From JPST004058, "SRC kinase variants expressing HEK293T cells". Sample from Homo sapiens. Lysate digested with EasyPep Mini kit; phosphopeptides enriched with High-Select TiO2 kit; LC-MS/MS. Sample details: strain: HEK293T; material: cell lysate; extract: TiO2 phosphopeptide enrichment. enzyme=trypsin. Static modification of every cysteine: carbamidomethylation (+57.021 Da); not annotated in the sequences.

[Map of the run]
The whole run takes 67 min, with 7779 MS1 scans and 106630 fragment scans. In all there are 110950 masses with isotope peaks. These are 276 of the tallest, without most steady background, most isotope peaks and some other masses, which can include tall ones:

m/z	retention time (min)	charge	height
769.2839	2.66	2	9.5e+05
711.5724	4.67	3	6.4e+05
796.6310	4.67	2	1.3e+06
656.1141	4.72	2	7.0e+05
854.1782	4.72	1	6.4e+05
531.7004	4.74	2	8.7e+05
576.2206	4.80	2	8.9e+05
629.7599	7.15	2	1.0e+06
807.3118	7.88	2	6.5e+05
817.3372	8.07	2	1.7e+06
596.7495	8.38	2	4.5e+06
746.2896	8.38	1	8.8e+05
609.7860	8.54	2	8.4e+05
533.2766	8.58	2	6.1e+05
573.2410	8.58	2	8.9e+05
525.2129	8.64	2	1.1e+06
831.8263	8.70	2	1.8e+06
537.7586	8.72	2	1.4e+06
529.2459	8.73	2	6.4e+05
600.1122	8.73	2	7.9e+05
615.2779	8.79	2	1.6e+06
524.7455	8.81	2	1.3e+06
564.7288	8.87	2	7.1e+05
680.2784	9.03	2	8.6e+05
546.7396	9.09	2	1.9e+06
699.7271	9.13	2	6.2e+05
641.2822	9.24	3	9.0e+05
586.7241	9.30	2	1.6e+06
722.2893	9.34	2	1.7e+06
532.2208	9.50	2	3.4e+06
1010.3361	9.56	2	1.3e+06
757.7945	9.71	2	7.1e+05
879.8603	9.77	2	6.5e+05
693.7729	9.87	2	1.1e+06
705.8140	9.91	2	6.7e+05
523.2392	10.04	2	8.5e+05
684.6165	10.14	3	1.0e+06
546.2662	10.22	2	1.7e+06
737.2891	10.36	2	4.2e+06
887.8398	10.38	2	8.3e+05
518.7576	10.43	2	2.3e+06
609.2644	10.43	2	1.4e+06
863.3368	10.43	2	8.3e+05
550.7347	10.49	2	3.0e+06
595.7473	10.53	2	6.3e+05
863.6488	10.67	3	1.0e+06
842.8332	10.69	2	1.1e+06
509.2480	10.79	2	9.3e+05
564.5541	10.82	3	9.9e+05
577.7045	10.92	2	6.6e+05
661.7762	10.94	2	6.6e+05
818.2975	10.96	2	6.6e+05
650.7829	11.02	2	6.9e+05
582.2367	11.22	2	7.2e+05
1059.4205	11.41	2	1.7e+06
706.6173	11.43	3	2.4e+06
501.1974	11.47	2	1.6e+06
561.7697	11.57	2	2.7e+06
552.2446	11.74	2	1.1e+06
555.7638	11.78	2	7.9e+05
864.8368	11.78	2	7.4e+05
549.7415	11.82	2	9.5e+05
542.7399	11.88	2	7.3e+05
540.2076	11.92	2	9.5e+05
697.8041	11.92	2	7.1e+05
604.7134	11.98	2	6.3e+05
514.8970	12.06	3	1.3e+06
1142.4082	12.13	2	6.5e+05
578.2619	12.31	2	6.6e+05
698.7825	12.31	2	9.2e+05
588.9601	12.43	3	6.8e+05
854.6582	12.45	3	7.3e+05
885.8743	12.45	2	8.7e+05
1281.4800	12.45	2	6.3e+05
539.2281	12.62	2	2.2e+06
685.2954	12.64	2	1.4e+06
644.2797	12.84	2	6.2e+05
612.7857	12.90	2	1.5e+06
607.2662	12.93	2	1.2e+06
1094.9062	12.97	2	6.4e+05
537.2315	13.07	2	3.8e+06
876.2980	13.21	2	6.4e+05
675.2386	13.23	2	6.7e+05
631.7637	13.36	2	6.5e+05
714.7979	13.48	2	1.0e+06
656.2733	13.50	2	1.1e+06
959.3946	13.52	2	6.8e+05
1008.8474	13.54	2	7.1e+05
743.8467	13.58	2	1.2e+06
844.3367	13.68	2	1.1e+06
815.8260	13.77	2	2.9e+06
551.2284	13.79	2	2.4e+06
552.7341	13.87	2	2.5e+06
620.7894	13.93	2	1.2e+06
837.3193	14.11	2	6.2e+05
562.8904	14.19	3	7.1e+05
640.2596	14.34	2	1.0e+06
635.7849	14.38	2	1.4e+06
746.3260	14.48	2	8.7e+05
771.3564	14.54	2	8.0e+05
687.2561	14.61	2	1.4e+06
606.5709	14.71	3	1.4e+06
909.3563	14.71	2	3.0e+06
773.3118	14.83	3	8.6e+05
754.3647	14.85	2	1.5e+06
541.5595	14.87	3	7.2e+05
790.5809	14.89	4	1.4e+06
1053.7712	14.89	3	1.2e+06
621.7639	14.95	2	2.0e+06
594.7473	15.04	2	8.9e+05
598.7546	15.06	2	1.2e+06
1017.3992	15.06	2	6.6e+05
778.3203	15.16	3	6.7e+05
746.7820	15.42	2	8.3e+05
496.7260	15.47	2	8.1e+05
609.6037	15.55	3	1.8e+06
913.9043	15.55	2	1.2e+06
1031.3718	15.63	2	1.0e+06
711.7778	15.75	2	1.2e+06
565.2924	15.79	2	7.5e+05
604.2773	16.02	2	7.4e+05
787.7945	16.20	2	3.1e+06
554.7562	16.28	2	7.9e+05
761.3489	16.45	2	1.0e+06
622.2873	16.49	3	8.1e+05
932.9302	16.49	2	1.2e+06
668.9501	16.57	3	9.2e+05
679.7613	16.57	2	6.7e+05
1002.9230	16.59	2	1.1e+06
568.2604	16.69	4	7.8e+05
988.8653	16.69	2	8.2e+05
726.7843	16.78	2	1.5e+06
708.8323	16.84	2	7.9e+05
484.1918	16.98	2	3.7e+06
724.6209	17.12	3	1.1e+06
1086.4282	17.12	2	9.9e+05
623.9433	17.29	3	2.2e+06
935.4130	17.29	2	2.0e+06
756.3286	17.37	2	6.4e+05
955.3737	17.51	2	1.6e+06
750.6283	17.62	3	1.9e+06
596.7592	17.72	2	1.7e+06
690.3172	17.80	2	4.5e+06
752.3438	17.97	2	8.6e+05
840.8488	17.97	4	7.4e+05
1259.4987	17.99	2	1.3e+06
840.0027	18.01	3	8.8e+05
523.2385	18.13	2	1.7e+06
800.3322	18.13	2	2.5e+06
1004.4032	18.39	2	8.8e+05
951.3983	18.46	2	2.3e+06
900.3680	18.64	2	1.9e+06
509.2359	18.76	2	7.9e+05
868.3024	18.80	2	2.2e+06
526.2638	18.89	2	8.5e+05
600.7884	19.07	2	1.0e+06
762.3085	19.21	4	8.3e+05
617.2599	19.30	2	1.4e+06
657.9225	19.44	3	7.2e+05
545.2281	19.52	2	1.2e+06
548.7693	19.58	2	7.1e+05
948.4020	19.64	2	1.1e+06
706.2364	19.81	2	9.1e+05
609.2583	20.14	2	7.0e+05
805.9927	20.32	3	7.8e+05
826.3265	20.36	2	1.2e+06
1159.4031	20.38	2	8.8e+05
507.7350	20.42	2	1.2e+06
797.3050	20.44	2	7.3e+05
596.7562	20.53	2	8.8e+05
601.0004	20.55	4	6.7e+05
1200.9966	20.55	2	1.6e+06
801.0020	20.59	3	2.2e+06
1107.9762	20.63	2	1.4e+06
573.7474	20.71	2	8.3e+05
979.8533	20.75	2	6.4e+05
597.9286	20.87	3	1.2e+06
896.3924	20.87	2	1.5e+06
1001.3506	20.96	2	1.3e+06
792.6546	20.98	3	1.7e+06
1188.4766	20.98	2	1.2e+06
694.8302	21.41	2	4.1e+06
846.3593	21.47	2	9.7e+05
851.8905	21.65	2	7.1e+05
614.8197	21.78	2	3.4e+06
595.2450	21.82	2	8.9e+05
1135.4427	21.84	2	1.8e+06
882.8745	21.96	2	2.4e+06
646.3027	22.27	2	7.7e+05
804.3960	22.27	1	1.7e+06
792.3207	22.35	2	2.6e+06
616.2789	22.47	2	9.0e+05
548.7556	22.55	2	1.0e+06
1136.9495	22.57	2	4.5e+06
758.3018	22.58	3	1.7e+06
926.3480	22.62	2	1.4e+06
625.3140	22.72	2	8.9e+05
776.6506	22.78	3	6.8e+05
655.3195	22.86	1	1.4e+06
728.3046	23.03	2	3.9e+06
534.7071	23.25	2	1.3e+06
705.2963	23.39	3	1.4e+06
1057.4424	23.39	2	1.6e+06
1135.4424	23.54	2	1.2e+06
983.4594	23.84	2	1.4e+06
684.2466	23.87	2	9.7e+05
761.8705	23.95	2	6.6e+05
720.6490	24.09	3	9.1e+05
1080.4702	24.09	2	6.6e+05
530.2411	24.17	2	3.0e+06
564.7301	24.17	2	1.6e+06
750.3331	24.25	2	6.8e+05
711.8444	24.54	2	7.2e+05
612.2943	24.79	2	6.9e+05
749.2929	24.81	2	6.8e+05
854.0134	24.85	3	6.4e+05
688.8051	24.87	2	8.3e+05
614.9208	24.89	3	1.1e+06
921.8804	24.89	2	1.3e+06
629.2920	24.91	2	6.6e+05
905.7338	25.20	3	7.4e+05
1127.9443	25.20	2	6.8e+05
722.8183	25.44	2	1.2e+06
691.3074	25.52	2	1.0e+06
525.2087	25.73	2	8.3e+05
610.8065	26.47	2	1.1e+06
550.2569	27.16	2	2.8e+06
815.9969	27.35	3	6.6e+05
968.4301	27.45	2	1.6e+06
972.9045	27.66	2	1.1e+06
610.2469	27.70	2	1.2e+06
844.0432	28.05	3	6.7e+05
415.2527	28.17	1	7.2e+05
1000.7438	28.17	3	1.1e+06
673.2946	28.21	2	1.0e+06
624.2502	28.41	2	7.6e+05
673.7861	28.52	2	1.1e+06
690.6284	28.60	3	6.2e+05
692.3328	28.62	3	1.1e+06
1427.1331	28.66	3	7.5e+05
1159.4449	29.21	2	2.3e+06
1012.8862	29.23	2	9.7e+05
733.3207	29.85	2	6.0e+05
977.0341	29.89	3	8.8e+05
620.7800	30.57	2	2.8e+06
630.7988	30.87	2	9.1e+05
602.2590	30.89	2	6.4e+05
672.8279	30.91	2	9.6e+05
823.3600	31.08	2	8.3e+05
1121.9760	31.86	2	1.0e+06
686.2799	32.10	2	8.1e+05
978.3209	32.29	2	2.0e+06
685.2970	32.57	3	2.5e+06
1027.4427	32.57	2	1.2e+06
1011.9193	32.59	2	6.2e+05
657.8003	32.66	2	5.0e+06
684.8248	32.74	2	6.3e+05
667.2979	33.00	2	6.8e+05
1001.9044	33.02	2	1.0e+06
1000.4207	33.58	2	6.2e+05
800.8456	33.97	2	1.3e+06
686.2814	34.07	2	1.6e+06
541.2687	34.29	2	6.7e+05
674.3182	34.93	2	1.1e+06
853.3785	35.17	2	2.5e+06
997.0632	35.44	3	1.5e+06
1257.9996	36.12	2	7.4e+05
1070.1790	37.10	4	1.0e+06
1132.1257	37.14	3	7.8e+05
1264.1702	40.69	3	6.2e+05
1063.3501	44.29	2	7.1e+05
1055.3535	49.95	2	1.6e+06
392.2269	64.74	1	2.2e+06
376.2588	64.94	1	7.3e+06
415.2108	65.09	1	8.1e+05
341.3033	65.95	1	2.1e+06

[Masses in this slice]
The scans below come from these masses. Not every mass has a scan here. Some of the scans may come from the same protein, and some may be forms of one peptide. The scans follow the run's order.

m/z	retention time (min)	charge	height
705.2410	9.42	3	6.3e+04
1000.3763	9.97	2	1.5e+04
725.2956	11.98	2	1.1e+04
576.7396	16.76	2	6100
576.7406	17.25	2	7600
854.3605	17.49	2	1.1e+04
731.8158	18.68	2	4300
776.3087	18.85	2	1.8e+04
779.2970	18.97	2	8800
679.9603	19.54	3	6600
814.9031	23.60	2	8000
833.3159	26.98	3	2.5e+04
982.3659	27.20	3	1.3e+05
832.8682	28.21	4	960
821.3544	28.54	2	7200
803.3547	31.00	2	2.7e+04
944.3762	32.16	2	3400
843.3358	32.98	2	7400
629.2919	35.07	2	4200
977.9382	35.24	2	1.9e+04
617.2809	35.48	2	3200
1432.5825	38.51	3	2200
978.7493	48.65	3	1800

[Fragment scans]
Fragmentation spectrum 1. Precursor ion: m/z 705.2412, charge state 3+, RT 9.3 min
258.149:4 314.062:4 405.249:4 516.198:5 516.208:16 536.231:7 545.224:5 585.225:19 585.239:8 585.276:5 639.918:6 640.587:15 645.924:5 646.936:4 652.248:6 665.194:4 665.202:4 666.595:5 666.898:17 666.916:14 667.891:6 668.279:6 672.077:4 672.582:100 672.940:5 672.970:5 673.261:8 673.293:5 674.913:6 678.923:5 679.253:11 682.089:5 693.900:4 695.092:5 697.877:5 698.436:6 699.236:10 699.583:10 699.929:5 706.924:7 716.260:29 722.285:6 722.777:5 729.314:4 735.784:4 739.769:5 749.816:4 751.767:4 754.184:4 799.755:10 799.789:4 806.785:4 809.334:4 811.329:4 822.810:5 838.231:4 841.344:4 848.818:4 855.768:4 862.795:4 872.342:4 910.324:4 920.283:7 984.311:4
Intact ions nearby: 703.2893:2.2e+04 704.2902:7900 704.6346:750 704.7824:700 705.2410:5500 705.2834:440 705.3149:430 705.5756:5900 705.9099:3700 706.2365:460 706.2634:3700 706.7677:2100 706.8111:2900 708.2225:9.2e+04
Candidate: DREDS(+79.97)PERCS(+79.97)DSDEEK (confidence 80%); or DREDS(+79.97)PERCSDS(+79.97)DEEK (confidence 10%)
Source protein: Clathrin interactor 1 (CLINT1, Q14677)
Peak annotations for the first candidate: 258.149 y2-H2O, 516.208 b4, 585.225 b5-H3PO4, 665.194 b5-H2O, 666.898 y15 3+, 672.582 prec-H3PO4 3+, 699.236 prec-H2O 3+, 716.260 y11 2+, 722.285 y6, 799.755 y12 2+, 811.329 b7-H3PO4, 984.311 b15 2+

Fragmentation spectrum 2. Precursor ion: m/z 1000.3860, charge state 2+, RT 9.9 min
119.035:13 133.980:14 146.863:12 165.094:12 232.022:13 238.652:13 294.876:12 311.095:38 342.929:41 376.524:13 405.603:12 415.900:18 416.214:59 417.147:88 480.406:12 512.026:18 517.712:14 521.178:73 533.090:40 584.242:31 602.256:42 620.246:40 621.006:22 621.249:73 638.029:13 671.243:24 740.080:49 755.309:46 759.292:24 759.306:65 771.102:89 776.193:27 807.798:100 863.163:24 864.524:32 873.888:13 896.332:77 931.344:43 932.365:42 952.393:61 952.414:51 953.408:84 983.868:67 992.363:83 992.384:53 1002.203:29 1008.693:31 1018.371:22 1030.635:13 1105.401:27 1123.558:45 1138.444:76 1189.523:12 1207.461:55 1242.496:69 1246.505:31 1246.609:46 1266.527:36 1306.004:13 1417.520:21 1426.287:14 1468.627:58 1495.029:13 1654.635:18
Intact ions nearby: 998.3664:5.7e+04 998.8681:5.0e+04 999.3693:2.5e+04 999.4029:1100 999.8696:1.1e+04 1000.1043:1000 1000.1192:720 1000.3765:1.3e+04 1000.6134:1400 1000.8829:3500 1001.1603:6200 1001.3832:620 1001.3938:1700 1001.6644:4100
Candidate: DSGSSSVSSTSSSSSSS(+79.97)PGDK (confidence 60%); or DSGSSSVSSTSSSSS(+79.97)SSPGDK (confidence 10%); or DSGSSSVSSTSSSSSS(+79.97)SPGDK (confidence 10%)
Source protein: Zinc finger protein 703 (ZNF703, Q9H7S9)
Peak annotations for the first candidate: 416.214 y4, 521.178 b6, 620.246 b7, 931.344 y9, 1018.371 y10, 1105.401 y11, 1138.444 b13-H2O, 1468.627 y16-H3PO4

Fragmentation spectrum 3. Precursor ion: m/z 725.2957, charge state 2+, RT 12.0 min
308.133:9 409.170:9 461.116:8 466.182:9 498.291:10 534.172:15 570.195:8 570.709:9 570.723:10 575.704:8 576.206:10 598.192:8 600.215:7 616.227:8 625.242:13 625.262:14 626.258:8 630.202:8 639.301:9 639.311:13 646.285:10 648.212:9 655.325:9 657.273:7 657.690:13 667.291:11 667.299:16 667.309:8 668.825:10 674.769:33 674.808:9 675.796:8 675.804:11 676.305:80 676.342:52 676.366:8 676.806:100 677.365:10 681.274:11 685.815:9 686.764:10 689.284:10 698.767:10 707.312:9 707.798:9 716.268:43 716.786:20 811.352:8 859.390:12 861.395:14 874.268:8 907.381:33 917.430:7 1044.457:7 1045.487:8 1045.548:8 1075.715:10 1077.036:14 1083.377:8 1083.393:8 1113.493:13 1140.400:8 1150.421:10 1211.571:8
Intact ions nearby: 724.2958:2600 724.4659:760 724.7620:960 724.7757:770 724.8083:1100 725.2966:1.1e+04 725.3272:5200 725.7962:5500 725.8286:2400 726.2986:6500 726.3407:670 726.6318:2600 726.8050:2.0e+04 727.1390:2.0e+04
Candidate: THS(+79.97)QGGYGSQGYK (confidence 95%)
Source protein: Phenylalanine--tRNA ligase alpha subunit (FARSA, Q9Y285)
Peak annotations: 308.133 b3-H3PO4, 534.172 b4, 570.709 b11 2+, 630.202 b6-H2O, 639.311 y6, 648.212 b6, 674.769 y12 2+, 676.305 prec-H3PO4 2+, 676.806 prec-H3PO4 2+ 13C, 716.786 prec-NH3 2+, 859.390 y8, 1044.457 y10, 1083.393 b10, 1113.493 y11-H3PO4, 1140.400 b11

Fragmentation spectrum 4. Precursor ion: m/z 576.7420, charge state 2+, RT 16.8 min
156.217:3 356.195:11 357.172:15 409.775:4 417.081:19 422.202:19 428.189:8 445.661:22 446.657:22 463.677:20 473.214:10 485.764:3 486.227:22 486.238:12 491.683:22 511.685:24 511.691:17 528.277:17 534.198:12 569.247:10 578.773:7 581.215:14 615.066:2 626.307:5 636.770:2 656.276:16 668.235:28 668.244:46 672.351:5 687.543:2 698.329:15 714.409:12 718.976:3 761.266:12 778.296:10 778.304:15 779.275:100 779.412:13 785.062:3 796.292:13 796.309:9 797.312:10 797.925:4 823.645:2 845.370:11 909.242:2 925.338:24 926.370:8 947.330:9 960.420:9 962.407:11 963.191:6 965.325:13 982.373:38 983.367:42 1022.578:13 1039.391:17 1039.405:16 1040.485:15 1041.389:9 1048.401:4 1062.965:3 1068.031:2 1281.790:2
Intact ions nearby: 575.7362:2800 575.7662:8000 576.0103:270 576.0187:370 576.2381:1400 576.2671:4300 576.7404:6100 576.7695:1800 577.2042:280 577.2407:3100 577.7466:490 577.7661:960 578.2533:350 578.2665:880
Candidate: LGGEQSYY(+79.97)R (confidence 50%); or LGGEQSY(+79.97)YR (confidence 45%)
Source protein: Forkhead box protein C1 (FOXC1, Q12948)
Peak annotations for the first candidate: 357.172 b4, 491.683 y7 2+, 511.685 y8-NH3 2+, 581.215 y3, 668.244 y4, 778.296 y5-H2O, 779.275 y5-NH3, 796.309 y5, 797.312 y5 13C, 925.338 y6, 965.325 y7-NH3, 982.373 y7, 983.367 y7 13C, 1039.391 y8

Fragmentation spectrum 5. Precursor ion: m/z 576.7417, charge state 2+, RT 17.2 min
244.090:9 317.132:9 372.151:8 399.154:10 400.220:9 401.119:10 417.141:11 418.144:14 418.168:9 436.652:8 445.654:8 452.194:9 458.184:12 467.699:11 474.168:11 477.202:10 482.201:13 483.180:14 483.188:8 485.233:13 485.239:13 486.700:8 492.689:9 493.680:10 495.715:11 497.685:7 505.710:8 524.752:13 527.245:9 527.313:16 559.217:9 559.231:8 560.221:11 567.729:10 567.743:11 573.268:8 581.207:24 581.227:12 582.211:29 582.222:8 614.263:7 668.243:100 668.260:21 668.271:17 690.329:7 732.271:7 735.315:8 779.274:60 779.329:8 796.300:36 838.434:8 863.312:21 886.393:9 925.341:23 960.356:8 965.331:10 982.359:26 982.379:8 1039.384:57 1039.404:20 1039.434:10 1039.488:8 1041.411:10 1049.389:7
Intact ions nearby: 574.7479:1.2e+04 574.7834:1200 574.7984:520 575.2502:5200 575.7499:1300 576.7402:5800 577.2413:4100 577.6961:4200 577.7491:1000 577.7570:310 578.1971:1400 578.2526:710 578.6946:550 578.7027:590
Candidate: LGGEQSYY(+79.97)R (confidence 95%)
Source protein: Forkhead box protein C1 (FOXC1, Q12948)
Peak annotations: 244.090 int. GGE, 372.151 int. GGEQ, 401.119 y2-NH3, 418.144 y2, 485.233 b5, 567.729 prec-H2O 2+, 581.207 y3, 668.243 y4, 779.274 y5-NH3, 796.300 y5, 925.341 y6, 960.356 b8-H2O, 965.331 y7-NH3, 982.359 y7, 1039.384 y8

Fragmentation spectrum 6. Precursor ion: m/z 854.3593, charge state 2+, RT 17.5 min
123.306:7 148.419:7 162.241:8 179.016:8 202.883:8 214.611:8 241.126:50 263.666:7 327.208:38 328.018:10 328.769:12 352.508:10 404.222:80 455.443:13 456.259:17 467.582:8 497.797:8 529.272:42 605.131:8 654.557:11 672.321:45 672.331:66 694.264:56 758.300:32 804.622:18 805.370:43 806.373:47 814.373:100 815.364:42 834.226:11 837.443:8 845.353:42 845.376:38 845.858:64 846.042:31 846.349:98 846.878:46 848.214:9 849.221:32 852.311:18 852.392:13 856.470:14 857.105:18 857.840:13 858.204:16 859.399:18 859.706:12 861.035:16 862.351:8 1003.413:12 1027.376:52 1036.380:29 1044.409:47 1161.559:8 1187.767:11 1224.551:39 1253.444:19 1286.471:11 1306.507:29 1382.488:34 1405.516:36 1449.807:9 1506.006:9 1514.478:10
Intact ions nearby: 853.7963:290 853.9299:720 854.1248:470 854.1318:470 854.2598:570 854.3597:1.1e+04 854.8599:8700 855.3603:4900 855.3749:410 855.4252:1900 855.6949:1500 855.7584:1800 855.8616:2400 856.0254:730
Candidate: RVAETDY(+79.97)EMETQR (confidence 99%)
Source protein: Neurofibromin (NF1, P21359)
Peak annotations: 327.208 b3, 404.222 y3, 456.259 b4, 672.331 b6, 694.264 b11-H2O 2+, 758.300 b12-H2O 2+, 805.370 prec-H3PO4 2+, 845.353 prec-H2O 2+, 845.858 prec-NH3 2+, 1027.376 b8-NH3, 1036.380 y7, 1044.409 b8, 1286.471 b10-H2O, 1405.516 b11

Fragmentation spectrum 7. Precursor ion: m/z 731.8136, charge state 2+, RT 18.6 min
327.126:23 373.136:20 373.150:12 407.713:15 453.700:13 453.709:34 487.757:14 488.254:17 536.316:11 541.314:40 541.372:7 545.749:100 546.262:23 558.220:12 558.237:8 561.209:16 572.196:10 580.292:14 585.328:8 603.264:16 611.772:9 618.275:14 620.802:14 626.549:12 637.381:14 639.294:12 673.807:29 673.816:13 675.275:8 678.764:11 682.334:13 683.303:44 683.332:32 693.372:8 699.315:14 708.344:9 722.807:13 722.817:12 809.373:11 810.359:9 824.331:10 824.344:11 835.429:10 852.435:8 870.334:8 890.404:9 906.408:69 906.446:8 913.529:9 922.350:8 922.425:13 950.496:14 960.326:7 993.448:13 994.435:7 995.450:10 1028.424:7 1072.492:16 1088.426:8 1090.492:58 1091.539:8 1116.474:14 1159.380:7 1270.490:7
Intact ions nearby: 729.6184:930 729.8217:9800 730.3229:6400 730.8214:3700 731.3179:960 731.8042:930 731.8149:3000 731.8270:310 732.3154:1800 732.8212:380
Candidate: ADADPSPTS(+79.97)PPTAR (confidence 80%); or ADADPSPT(+79.97)SPPTAR (confidence 5%)
Source protein: Uridine-cytidine kinase-like 1 (UCKL1, Q9NWZ5)
Peak annotations for the first candidate: 373.136 b4, 453.709 y8 2+, 541.314 y5, 545.749 y10 2+, 603.264 y11 2+, 722.807 prec-H2O 2+, 824.344 b9-H3PO4, 906.408 y8, 993.448 y9, 1072.492 y10-H2O, 1090.492 y10, 1270.490 b13-H2O

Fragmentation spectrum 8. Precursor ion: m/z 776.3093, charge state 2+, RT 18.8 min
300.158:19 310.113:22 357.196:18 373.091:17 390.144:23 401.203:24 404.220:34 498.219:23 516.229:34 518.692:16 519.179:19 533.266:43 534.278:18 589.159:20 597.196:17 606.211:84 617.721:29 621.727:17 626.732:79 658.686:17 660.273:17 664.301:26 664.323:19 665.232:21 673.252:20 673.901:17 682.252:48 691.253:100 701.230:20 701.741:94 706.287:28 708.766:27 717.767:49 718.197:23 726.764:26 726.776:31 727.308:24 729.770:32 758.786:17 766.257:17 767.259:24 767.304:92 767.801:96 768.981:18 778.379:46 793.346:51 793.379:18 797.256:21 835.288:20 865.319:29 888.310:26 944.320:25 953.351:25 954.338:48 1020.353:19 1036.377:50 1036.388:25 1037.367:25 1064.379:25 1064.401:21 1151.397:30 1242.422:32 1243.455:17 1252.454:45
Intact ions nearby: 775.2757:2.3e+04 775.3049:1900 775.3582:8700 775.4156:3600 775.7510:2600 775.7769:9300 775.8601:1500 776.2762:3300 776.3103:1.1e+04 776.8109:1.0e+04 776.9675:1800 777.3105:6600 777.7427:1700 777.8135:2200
Against scan 6, this peptide measures about 156.10 Da lighter. The peaks in common include scan 6's y3 and y7. Moved by the same mass: that scan's b4 to 300.158 (b3 here), b6 to 516.229 (b5 here), b8 to 888.310 (b7 here).
Candidate: VAETDY(+79.97)EMETQR (confidence 99%)
Source protein: Neurofibromin (NF1, P21359)
Peak annotations: 300.158 b3, 401.203 b4, 404.220 y3, 498.219 b5-H2O, 516.229 b5, 518.692 y7 2+, 533.266 y4, 617.721 y9-H2O 2+, 626.732 y9 2+, 664.301 y5, 682.252 y10-H2O 2+, 691.253 y10 2+, 717.767 y11-H2O 2+, 726.776 y11 2+, 727.308 prec-H3PO4 2+, 767.304 prec-H2O 2+, 767.801 prec-NH3 2+, 793.346 y6, 888.310 b7, 1036.377 y7, 1151.397 y8, 1252.454 y9

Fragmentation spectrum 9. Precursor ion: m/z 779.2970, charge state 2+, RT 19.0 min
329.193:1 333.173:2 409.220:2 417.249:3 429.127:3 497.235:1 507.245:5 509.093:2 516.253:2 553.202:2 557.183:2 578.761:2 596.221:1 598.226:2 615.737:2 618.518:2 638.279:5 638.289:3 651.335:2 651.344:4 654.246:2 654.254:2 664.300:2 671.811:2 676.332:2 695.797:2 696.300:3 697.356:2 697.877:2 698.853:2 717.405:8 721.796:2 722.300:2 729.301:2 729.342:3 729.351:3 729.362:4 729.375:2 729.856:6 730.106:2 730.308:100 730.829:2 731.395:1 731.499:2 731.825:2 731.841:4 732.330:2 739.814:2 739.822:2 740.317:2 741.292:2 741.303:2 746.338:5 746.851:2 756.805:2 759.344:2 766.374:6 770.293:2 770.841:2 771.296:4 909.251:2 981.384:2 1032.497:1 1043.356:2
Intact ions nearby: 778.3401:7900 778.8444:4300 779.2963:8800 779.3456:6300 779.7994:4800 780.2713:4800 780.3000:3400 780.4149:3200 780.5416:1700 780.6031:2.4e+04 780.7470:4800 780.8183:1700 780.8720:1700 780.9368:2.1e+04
Candidate: S(+79.97)DEDQHDAYLER (confidence 99%)
Source protein: FACT complex subunit SSRP1 (SSRP1, Q08945)
Peak annotations: 417.249 y3, 429.127 b4-H3PO4, 507.245 y8-H2O 2+, 509.093 b4-H2O, 516.253 y8 2+, 557.183 b5-H3PO4, 638.279 y10 2+, 651.344 y5, 695.797 y11 2+, 696.300 y11 2+ 13C, 730.308 prec-H3PO4 2+, 766.374 y6, 770.293 prec-H2O 2+, 1043.356 b9-H3PO4

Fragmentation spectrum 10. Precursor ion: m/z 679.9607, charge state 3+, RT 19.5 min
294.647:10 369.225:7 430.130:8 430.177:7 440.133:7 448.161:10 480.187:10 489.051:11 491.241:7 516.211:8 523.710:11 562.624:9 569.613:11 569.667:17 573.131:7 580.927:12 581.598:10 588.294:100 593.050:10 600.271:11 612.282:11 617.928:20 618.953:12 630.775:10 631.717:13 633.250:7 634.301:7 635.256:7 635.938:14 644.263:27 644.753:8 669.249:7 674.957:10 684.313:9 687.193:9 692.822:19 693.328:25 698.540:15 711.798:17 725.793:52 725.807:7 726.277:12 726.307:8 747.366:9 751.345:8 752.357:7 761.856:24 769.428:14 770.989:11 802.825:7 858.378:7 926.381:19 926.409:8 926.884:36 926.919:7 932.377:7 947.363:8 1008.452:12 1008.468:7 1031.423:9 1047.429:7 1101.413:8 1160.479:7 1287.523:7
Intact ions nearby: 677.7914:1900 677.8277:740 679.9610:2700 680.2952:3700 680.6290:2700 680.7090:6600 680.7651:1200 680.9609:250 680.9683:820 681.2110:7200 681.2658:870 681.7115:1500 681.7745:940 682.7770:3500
Candidate: SVY(+79.97)SHPAHAEQYPGGMAR (confidence 98%)
Source protein: Forkhead box protein C1 (FOXC1, Q12948)
Peak annotations: 294.647 y6 2+, 430.130 b3, 480.187 b8 2+, 491.241 y5, 588.294 y6, 600.271 y11-NH3 2+, 635.256 b11-H2O 2+, 644.263 b11 2+, 684.313 y13-NH3 2+, 692.822 y13 2+, 693.328 y13 2+ 13C, 725.793 b12 2+, 751.345 y7, 752.357 y14-H2O 2+, 802.825 b14 2+, 926.381 y16 2+, 926.884 y16 2+ 13C, 932.377 b17 2+, 1008.452 y9, 1287.523 b11

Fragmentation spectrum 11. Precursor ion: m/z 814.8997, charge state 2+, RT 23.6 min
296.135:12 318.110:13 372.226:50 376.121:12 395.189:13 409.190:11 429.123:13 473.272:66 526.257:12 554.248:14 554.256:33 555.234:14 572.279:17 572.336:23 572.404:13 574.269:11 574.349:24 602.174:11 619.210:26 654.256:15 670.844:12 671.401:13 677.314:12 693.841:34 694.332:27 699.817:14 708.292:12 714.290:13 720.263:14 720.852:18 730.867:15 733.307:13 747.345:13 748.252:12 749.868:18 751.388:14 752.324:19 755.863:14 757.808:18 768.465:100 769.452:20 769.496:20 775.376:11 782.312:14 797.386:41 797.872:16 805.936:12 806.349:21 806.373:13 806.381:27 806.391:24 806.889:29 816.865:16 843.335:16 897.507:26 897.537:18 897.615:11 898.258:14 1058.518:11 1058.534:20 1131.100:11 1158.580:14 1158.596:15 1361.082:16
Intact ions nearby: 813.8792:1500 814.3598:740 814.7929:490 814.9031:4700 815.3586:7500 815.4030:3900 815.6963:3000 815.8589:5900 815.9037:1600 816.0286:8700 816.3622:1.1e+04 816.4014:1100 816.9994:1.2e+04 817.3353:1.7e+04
Candidate: ELNNTCEPVVTQPK (confidence 90%)
Source protein: Heat shock protein 105 kDa (HSPH1, Q92598)
Peak annotations: 372.226 y3, 473.272 y4, 554.256 b5-H2O, 555.234 b5-NH3, 572.336 y5, 671.401 y6, 693.841 y12 2+, 714.290 b6-H2O, 768.465 y7, 806.391 prec-NH3 2+, 806.889 prec-NH3 2+ 13C, 843.335 b7-H2O, 897.507 y8, 1158.580 y10

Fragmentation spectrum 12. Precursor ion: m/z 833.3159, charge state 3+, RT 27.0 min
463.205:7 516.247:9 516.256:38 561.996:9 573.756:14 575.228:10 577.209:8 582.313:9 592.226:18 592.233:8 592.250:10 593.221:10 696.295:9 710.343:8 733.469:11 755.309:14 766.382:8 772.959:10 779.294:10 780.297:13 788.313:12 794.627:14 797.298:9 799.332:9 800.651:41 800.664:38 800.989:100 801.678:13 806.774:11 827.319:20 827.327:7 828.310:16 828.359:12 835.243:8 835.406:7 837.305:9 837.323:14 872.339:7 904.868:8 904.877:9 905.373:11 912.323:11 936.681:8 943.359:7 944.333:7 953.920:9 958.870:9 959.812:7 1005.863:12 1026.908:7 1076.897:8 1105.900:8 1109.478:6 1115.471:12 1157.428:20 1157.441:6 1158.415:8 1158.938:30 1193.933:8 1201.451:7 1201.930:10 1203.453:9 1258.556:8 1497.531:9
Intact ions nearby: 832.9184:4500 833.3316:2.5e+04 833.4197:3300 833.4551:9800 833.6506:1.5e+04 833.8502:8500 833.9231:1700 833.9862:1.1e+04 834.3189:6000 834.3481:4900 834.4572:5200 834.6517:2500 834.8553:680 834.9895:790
Candidate: PSYDEYADS(+79.97)DEDQHDAYLER (confidence 95%)
Source protein: FACT complex subunit SSRP1 (SSRP1, Q08945)
Peak annotations: 516.247 y8 2+, 573.756 y9 2+, 592.226 b5, 766.382 y6, 779.294 y12 2+, 800.651 prec-H3PO4 3+, 800.989 prec-H3PO4 3+ 13C, 827.319 prec-H2O 3+, 828.310 y13-NH3 2+, 872.339 y14 2+, 904.868 y15-H3PO4 2+, 905.373 y15-H3PO4 2+ 13C, 959.812 b16 2+, 1026.908 y17-H3PO4 2+, 1157.428 y18 2+, 1258.556 y10-NH3, 1497.531 b13-H3PO4

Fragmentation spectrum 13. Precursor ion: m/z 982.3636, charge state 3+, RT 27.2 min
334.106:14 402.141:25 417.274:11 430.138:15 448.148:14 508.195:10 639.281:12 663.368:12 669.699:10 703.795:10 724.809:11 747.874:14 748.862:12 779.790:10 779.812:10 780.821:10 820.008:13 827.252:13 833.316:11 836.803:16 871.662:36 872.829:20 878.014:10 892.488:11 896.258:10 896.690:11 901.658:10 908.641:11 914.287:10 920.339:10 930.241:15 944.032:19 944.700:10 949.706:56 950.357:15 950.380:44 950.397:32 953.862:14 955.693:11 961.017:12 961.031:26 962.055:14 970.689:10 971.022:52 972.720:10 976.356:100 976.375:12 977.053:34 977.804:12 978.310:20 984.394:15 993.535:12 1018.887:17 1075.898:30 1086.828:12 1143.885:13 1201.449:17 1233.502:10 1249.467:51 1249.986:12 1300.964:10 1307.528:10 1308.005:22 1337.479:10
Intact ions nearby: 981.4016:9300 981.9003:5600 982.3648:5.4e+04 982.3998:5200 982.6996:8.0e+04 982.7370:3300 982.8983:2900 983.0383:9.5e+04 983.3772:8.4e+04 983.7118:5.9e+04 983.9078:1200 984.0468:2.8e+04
Candidate: EGM(+15.99)NPSYDEYADSDEDQHDAY(+79.97)LER (confidence 50%)
Source protein: FACT complex subunit SSRP1 (SSRP1, Q08945), if the peptide is right
Peak annotations: 334.106 b3, 430.138 b4-H2O, 448.148 b4, 836.803 y13 2+, 920.339 y22 3+, 949.706 prec-H3PO4 3+, 953.862 y15 2+, 961.031 prec-CH4SO 3+, 976.356 prec-H2O 3+, 1075.898 y17 2+, 1249.467 y20 2+

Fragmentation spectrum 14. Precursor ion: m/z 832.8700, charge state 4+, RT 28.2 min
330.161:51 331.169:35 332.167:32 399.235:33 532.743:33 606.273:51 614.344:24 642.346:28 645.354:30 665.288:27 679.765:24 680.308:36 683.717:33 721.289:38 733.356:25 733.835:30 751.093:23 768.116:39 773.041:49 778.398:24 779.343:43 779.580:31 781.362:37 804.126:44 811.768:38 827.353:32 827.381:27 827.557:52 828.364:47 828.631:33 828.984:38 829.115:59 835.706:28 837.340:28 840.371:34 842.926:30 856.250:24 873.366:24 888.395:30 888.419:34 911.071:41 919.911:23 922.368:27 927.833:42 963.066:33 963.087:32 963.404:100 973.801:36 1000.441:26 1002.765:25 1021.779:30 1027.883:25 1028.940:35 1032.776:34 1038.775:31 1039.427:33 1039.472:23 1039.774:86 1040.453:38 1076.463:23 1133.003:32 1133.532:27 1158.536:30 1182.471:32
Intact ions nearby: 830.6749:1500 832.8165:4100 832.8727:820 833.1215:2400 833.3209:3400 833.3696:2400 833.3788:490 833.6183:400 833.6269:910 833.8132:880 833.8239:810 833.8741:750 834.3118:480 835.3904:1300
Candidate: TIDLGAAAHYTGDKAS(+79.97)PDQNASTHT(+79.97)PQSSVK (confidence 20%); or TIDLGAAAHYTGDKAS(+79.97)PDQNAS(+79.97)THTPQSSVK (confidence 5%); or TIDLGAAAHYTGDKASPDQNAS(+79.97)THT(+79.97)PQSSVK (confidence 5%); or TIDLGAAAHYTGDKAS(+79.97)PDQNAST(+79.97)HTPQSSVK (confidence 5%)
Source protein: Clathrin interactor 1 (CLINT1, Q14677), if the peptide is right
Peak annotations for the first candidate: 330.161 b3, 532.743 y9 2+, 642.346 b7, 645.354 y6, 828.364 prec-H2O 4+, 873.366 y16-H3PO4 2+, 922.368 y16 2+, 1000.441 y28 3+, 1038.775 y29 3+, 1076.463 y30 3+, 1133.003 b22 2+

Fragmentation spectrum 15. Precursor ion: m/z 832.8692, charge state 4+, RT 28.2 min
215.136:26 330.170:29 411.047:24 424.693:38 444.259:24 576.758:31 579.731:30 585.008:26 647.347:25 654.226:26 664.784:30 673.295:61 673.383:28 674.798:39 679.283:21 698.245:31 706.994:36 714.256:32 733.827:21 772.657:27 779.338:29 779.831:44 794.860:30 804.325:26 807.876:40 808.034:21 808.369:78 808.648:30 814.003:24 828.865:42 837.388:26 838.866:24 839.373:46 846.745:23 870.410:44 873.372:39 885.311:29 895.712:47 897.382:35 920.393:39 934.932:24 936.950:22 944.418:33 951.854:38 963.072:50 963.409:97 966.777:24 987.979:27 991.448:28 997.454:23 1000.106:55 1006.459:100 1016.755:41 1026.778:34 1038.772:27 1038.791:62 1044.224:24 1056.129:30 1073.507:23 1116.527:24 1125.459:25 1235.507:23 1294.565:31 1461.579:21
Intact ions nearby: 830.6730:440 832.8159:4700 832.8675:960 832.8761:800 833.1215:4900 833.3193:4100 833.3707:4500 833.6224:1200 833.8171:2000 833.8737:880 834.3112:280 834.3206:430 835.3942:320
Candidate: TIDLGAAAHYTGDKAS(+79.97)PDQNASTHT(+79.97)PQSSVK (confidence 10%); or TIDLGAAAHYTGDKAS(+79.97)PDQNAS(+79.97)THTPQSSVK (confidence 10%); or TIDLGAAAHYTGDKAS(+79.97)PDQNASTHTPQSS(+79.97)VK (confidence 10%); or TIDLGAAAHYTGDKAS(+79.97)PDQNASTHTPQS(+79.97)SVK (confidence 5%)
Source protein: Clathrin interactor 1 (CLINT1, Q14677), if the peptide is right
Peak annotations for the first candidate: 215.136 b2, 330.170 b3, 772.657 y21 3+, 779.338 y29 4+, 808.369 prec-H3PO4 4+, 838.866 y15 2+, 839.373 y15 2+ 13C, 873.372 y16-H3PO4 2+, 1038.772 y29 3+

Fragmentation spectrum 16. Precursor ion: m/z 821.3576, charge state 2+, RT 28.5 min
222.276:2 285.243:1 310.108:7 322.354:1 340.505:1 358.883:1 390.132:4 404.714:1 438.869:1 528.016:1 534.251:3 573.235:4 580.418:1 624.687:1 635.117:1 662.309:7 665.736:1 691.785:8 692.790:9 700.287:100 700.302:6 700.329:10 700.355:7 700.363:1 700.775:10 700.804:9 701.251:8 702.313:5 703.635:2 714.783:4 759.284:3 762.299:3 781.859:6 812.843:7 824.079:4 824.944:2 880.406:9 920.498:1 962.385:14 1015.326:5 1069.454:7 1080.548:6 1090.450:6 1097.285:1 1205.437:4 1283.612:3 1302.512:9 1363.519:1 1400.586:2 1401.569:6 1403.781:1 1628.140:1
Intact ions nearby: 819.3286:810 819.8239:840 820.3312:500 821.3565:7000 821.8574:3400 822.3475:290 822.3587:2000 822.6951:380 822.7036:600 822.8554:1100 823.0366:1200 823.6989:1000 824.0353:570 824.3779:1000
Candidate: ELPPDQAEY(+79.97)CIAR (confidence 90%)
Source protein: Alpha-actinin-4 (ACTN4, O43707) (or a close relative)
Peak annotations: 534.251 b5-H2O, 662.309 b6-H2O, 691.785 y11-NH3 2+, 700.287 y11 2+, 762.299 y5, 812.843 prec-NH3 2+, 880.406 b8, 962.385 y7, 1090.450 y8, 1302.512 y10

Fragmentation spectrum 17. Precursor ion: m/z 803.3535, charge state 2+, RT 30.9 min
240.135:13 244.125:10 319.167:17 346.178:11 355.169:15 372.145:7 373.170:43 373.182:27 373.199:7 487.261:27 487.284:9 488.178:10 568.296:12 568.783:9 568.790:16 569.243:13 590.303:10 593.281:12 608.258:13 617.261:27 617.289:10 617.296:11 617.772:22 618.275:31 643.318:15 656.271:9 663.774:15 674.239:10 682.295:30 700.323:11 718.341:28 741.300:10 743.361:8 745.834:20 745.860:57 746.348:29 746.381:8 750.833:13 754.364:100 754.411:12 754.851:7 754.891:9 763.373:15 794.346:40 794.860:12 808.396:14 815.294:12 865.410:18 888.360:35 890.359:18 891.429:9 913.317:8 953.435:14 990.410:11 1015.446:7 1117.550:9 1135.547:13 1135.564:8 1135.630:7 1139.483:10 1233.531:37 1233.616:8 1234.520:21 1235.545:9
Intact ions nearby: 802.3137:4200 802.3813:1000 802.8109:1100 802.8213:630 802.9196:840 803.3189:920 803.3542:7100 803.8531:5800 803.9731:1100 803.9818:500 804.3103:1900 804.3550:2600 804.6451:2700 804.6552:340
Candidate: DKEPFTFSS(+79.97)PASGR (confidence 90%); or DKEPFTFS(+79.97)SPASGR (confidence 10%)
Source protein: Transcription initiation factor TFIID subunit 2 (TAF2, Q6P1X5)
Peak annotations for the first candidate: 244.125 b2, 319.167 y3, 346.178 int. PFT, 373.170 b3, 373.182 y4-NH3, 487.261 y5, 608.258 y11-H2O 2+, 617.261 y11 2+, 617.296 b5, 643.318 y7-H3PO4, 700.323 b6-H2O, 718.341 b6, 741.300 y7, 745.834 y13 2+, 754.364 prec-H3PO4 2+, 794.346 prec-H2O 2+, 865.410 b7, 888.360 y8, 891.429 y9-H3PO4, 1135.547 y11-H3PO4, 1233.531 y11

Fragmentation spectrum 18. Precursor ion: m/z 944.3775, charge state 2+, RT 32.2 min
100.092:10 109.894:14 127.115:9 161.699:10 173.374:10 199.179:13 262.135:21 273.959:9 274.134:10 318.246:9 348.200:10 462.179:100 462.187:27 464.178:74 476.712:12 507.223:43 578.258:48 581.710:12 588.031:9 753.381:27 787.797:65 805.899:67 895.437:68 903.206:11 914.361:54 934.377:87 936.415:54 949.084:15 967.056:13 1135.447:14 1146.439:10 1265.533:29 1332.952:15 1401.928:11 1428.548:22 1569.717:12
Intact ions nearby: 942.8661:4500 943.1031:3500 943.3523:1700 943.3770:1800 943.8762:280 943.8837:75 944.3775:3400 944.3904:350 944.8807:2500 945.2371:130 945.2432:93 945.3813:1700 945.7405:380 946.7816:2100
Candidate: CMAVYQTY(+79.97)VNAMNDK (confidence 60%); or CMAVYQT(+79.97)YVNAMNDK (confidence 25%)
Source protein: Cleavage and polyadenylation specificity factor subunit 3 (CPSF3, Q9UKF6)
Peak annotations for the first candidate: 262.135 y2, 462.187 b4, 507.223 y4, 578.258 y5, 1135.447 y9

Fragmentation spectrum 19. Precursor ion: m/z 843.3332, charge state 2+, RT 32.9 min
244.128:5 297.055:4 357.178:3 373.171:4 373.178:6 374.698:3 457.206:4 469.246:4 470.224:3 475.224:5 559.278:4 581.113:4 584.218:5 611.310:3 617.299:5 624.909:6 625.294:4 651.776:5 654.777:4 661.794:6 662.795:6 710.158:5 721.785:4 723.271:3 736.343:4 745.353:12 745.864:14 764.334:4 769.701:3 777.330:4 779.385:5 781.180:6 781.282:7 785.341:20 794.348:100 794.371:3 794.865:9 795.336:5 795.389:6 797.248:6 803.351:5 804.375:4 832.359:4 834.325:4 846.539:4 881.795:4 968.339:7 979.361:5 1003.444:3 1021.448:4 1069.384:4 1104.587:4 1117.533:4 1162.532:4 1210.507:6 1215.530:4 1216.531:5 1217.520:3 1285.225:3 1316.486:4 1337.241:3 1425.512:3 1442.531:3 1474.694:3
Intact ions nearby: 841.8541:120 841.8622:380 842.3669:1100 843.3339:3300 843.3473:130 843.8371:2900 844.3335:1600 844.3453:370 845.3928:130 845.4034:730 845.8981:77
Against scan 17, this peptide measures about 79.96 Da heavier. Shared peaks include scan 17's b2, b3 and b5. Shifted by that mass: scan 17's y8 to 968.339.
Candidate: DKEPFTFSS(+79.97)PAS(+79.97)GR (confidence 55%); or DKEPFTFS(+79.97)SPAS(+79.97)GR (confidence 20%); or DKEPFTFS(+79.97)S(+79.97)PASGR (confidence 15%)
Source protein: Transcription initiation factor TFIID subunit 2 (TAF2, Q6P1X5)
Peak annotations for the first candidate: 244.128 b2, 373.171 b3, 469.246 y5-H3PO4, 470.224 b4, 475.224 int. EPFT, 617.299 b5, 721.785 y12 2+, 723.271 y7-H3PO4, 794.348 prec-H3PO4 2+, 834.325 prec-H2O 2+, 968.339 y8, 1021.448 b9-H3PO4, 1069.384 y9, 1215.530 y11-H3PO4, 1216.531 y11-H3PO4 13C, 1425.512 y12-NH3, 1442.531 y12

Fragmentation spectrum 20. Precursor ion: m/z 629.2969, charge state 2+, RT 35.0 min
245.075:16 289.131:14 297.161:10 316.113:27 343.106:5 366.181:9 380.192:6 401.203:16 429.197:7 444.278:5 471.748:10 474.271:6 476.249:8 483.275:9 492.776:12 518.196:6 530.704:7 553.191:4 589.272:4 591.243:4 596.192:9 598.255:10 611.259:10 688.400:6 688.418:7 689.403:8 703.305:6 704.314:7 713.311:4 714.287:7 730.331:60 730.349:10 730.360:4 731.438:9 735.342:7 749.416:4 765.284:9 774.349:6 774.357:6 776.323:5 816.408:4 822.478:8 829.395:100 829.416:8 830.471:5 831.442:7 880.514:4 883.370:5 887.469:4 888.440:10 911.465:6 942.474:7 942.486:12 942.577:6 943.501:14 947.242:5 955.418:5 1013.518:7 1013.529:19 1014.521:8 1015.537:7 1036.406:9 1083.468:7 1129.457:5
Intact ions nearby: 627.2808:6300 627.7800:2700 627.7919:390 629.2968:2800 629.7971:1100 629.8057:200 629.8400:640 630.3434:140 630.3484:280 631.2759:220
Candidate: DEAIVY(+79.97)LAQR (confidence 99%)
Source protein: F-box/LRR-repeat protein 15 (FBXL15, Q9H469)
Peak annotations: 245.075 b2, 316.113 b3, 401.203 a4, 429.197 b4, 471.748 y7 2+, 713.311 y5-NH3, 730.331 y5, 829.395 y6, 942.486 y7, 955.418 b8, 1013.518 y8, 1014.521 y8 13C, 1083.468 b9

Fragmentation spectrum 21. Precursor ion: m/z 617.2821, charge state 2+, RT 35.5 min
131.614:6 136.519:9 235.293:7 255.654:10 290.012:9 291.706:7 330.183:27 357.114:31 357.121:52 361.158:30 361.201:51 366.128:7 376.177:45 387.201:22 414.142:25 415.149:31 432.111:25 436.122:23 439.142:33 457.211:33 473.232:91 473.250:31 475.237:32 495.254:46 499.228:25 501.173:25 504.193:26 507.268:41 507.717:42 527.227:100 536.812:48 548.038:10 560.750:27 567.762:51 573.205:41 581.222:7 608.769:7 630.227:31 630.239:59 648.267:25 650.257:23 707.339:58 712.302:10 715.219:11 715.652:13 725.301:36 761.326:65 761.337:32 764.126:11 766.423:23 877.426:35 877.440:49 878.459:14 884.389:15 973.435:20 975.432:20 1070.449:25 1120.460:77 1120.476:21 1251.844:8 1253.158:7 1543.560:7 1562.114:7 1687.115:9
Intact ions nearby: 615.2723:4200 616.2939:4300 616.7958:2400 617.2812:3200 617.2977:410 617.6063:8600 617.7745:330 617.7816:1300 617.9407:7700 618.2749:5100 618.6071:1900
Candidate: IY(+79.97)GISFPDNK (confidence 99%)
Source protein: Threonine--tRNA ligase 2, cytoplasmic (TARS3, A2RTX5)
Peak annotations: 357.121 b2, 376.177 y3, 414.142 b3, 473.232 y4, 499.228 a4, 501.173 int. Y(+79.97)GIS, 527.227 b4, 560.750 y9 2+, 608.769 prec-NH3 2+, 707.339 y6, 761.326 b6, 877.440 y8, 1120.476 y9

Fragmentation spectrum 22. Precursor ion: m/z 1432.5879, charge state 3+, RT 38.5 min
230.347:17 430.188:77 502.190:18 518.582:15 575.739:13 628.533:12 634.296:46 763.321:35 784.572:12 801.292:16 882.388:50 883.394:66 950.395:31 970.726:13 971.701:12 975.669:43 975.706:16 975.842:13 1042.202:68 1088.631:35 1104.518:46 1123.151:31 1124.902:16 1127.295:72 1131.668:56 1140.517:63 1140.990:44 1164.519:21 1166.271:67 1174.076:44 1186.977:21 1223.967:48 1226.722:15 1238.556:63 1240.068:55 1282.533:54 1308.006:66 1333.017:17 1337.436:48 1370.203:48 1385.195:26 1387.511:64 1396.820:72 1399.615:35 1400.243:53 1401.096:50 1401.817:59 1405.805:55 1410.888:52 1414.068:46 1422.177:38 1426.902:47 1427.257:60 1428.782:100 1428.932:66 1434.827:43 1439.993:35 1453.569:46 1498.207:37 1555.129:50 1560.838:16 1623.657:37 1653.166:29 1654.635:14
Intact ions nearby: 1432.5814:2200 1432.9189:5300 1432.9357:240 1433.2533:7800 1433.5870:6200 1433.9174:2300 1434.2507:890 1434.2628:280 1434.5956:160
Candidate: LSSSEETESTQCCPGS(+79.97)PVAQTESPCDLSSIVEEENTDR (confidence 20%); or LSSSEETEST(+79.97)QCCPGSPVAQTESPCDLSSIVEEENTDR (confidence 10%); or LSSS(+79.97)EETESTQCCPGSPVAQTESPCDLSSIVEEENTDR (confidence 5%); or LSS(+79.97)SEETESTQCCPGSPVAQTESPCDLSSIVEEENTDR (confidence 5%)
Source protein: A-kinase anchor protein 13 (AKAP13, Q12802), if the peptide is right
Peak annotations for the first candidate: 763.321 y6, 882.388 y15 2+, 950.395 b9, 1104.518 y9, 1140.517 y20 2+, 1238.556 y22 2+, 1426.902 prec-NH3 3+

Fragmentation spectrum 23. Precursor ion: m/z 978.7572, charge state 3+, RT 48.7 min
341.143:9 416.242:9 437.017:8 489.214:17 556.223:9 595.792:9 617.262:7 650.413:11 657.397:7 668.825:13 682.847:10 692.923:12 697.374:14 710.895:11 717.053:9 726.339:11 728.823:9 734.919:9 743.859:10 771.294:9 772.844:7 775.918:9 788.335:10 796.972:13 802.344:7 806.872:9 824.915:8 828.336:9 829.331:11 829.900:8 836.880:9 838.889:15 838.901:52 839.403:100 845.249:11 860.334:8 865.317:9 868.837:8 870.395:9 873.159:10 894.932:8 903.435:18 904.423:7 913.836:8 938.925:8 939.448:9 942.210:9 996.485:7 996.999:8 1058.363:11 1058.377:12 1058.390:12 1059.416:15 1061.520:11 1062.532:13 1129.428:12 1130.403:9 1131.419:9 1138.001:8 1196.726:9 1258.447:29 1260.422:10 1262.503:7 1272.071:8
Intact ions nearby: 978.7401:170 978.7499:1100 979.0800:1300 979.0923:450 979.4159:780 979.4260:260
Candidate: DAAAEY(+79.97)DELAEPQDFQDDPDIIAFR (confidence 90%)
Source protein: Dynactin subunit 4 (DCTN4, Q9UJW0)
Peak annotations: 341.143 int. PQD, 416.242 y7 2+, 668.825 y11 2+, 726.339 y12 2+, 829.900 y14-H2O 2+, 838.901 y14 2+, 839.403 y14 2+ 13C, 903.435 y15 2+, 938.925 y16 2+, 1058.377 b9, 1061.520 y9, 1062.532 y9 13C, 1129.428 b10, 1258.447 b11

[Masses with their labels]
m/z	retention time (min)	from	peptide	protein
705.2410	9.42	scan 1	DREDS(+79.97)PERCS(+79.97)DSDEEK (site uncertain)	CLINT1
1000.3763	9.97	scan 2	DSGSSSVSSTSSSSSSS(+79.97)PGDK (site uncertain)	ZNF703
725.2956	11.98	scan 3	THS(+79.97)QGGYGSQGYK	FARSA
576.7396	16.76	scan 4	LGGEQSYY(+79.97)R (site uncertain)	FOXC1
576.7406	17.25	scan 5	LGGEQSYY(+79.97)R	FOXC1
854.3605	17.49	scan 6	RVAETDY(+79.97)EMETQR	NF1
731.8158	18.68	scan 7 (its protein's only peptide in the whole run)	ADADPSPTS(+79.97)PPTAR (site uncertain)	UCKL1 (rests on one peptide)
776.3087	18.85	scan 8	VAETDY(+79.97)EMETQR	NF1
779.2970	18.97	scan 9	S(+79.97)DEDQHDAYLER	SSRP1
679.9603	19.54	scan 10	SVY(+79.97)SHPAHAEQYPGGMAR	FOXC1
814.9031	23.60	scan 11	ELNNTCEPVVTQPK	HSPH1
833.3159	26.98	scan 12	PSYDEYADS(+79.97)DEDQHDAYLER	SSRP1
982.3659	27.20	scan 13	EGM(+15.99)NPSYDEYADSDEDQHDAY(+79.97)LER (uncertain)	SSRP1, if the peptide is right
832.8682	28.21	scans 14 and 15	TIDLGAAAHYTGDKAS(+79.97)PDQNASTHT(+79.97)PQSSVK (only a guess)	CLINT1, if the peptide is right
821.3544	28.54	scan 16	ELPPDQAEY(+79.97)CIAR	ACTN4 (or a close relative)
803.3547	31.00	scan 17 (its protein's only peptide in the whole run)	DKEPFTFSS(+79.97)PASGR (site uncertain)	TAF2 (rests on one peptide)
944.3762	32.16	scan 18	CMAVYQTY(+79.97)VNAMNDK (site uncertain)	CPSF3
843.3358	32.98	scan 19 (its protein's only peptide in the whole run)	DKEPFTFSS(+79.97)PAS(+79.97)GR (site uncertain)	TAF2 (rests on one peptide)
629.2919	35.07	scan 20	DEAIVY(+79.97)LAQR	FBXL15
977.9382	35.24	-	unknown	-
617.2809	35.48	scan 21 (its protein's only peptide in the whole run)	IY(+79.97)GISFPDNK	TARS3 (rests on one peptide)
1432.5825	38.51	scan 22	LSSSEETESTQCCPGS(+79.97)PVAQTESPCDLSSIVEEENTDR (only a guess)	AKAP13, if the peptide is right
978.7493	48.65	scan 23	DAAAEY(+79.97)DELAEPQDFQDDPDIIAFR	DCTN4

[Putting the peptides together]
- Scans 4, 5 and 10: 2 peptides of Forkhead box protein C1 (FOXC1, Q12948). These scans cover residues 19-27 and 45-62 of its 553 residues.
- Scans 6 and 8: 2 peptides of Neurofibromin (NF1, P21359). These scans cover residues 2571-2583 of its 2839 residues.
- Scans 9 and 12: 2 peptides of FACT complex subunit SSRP1 (SSRP1, Q08945). These scans cover residues 436-455 of its 709 residues. Scan 13 may belong here too.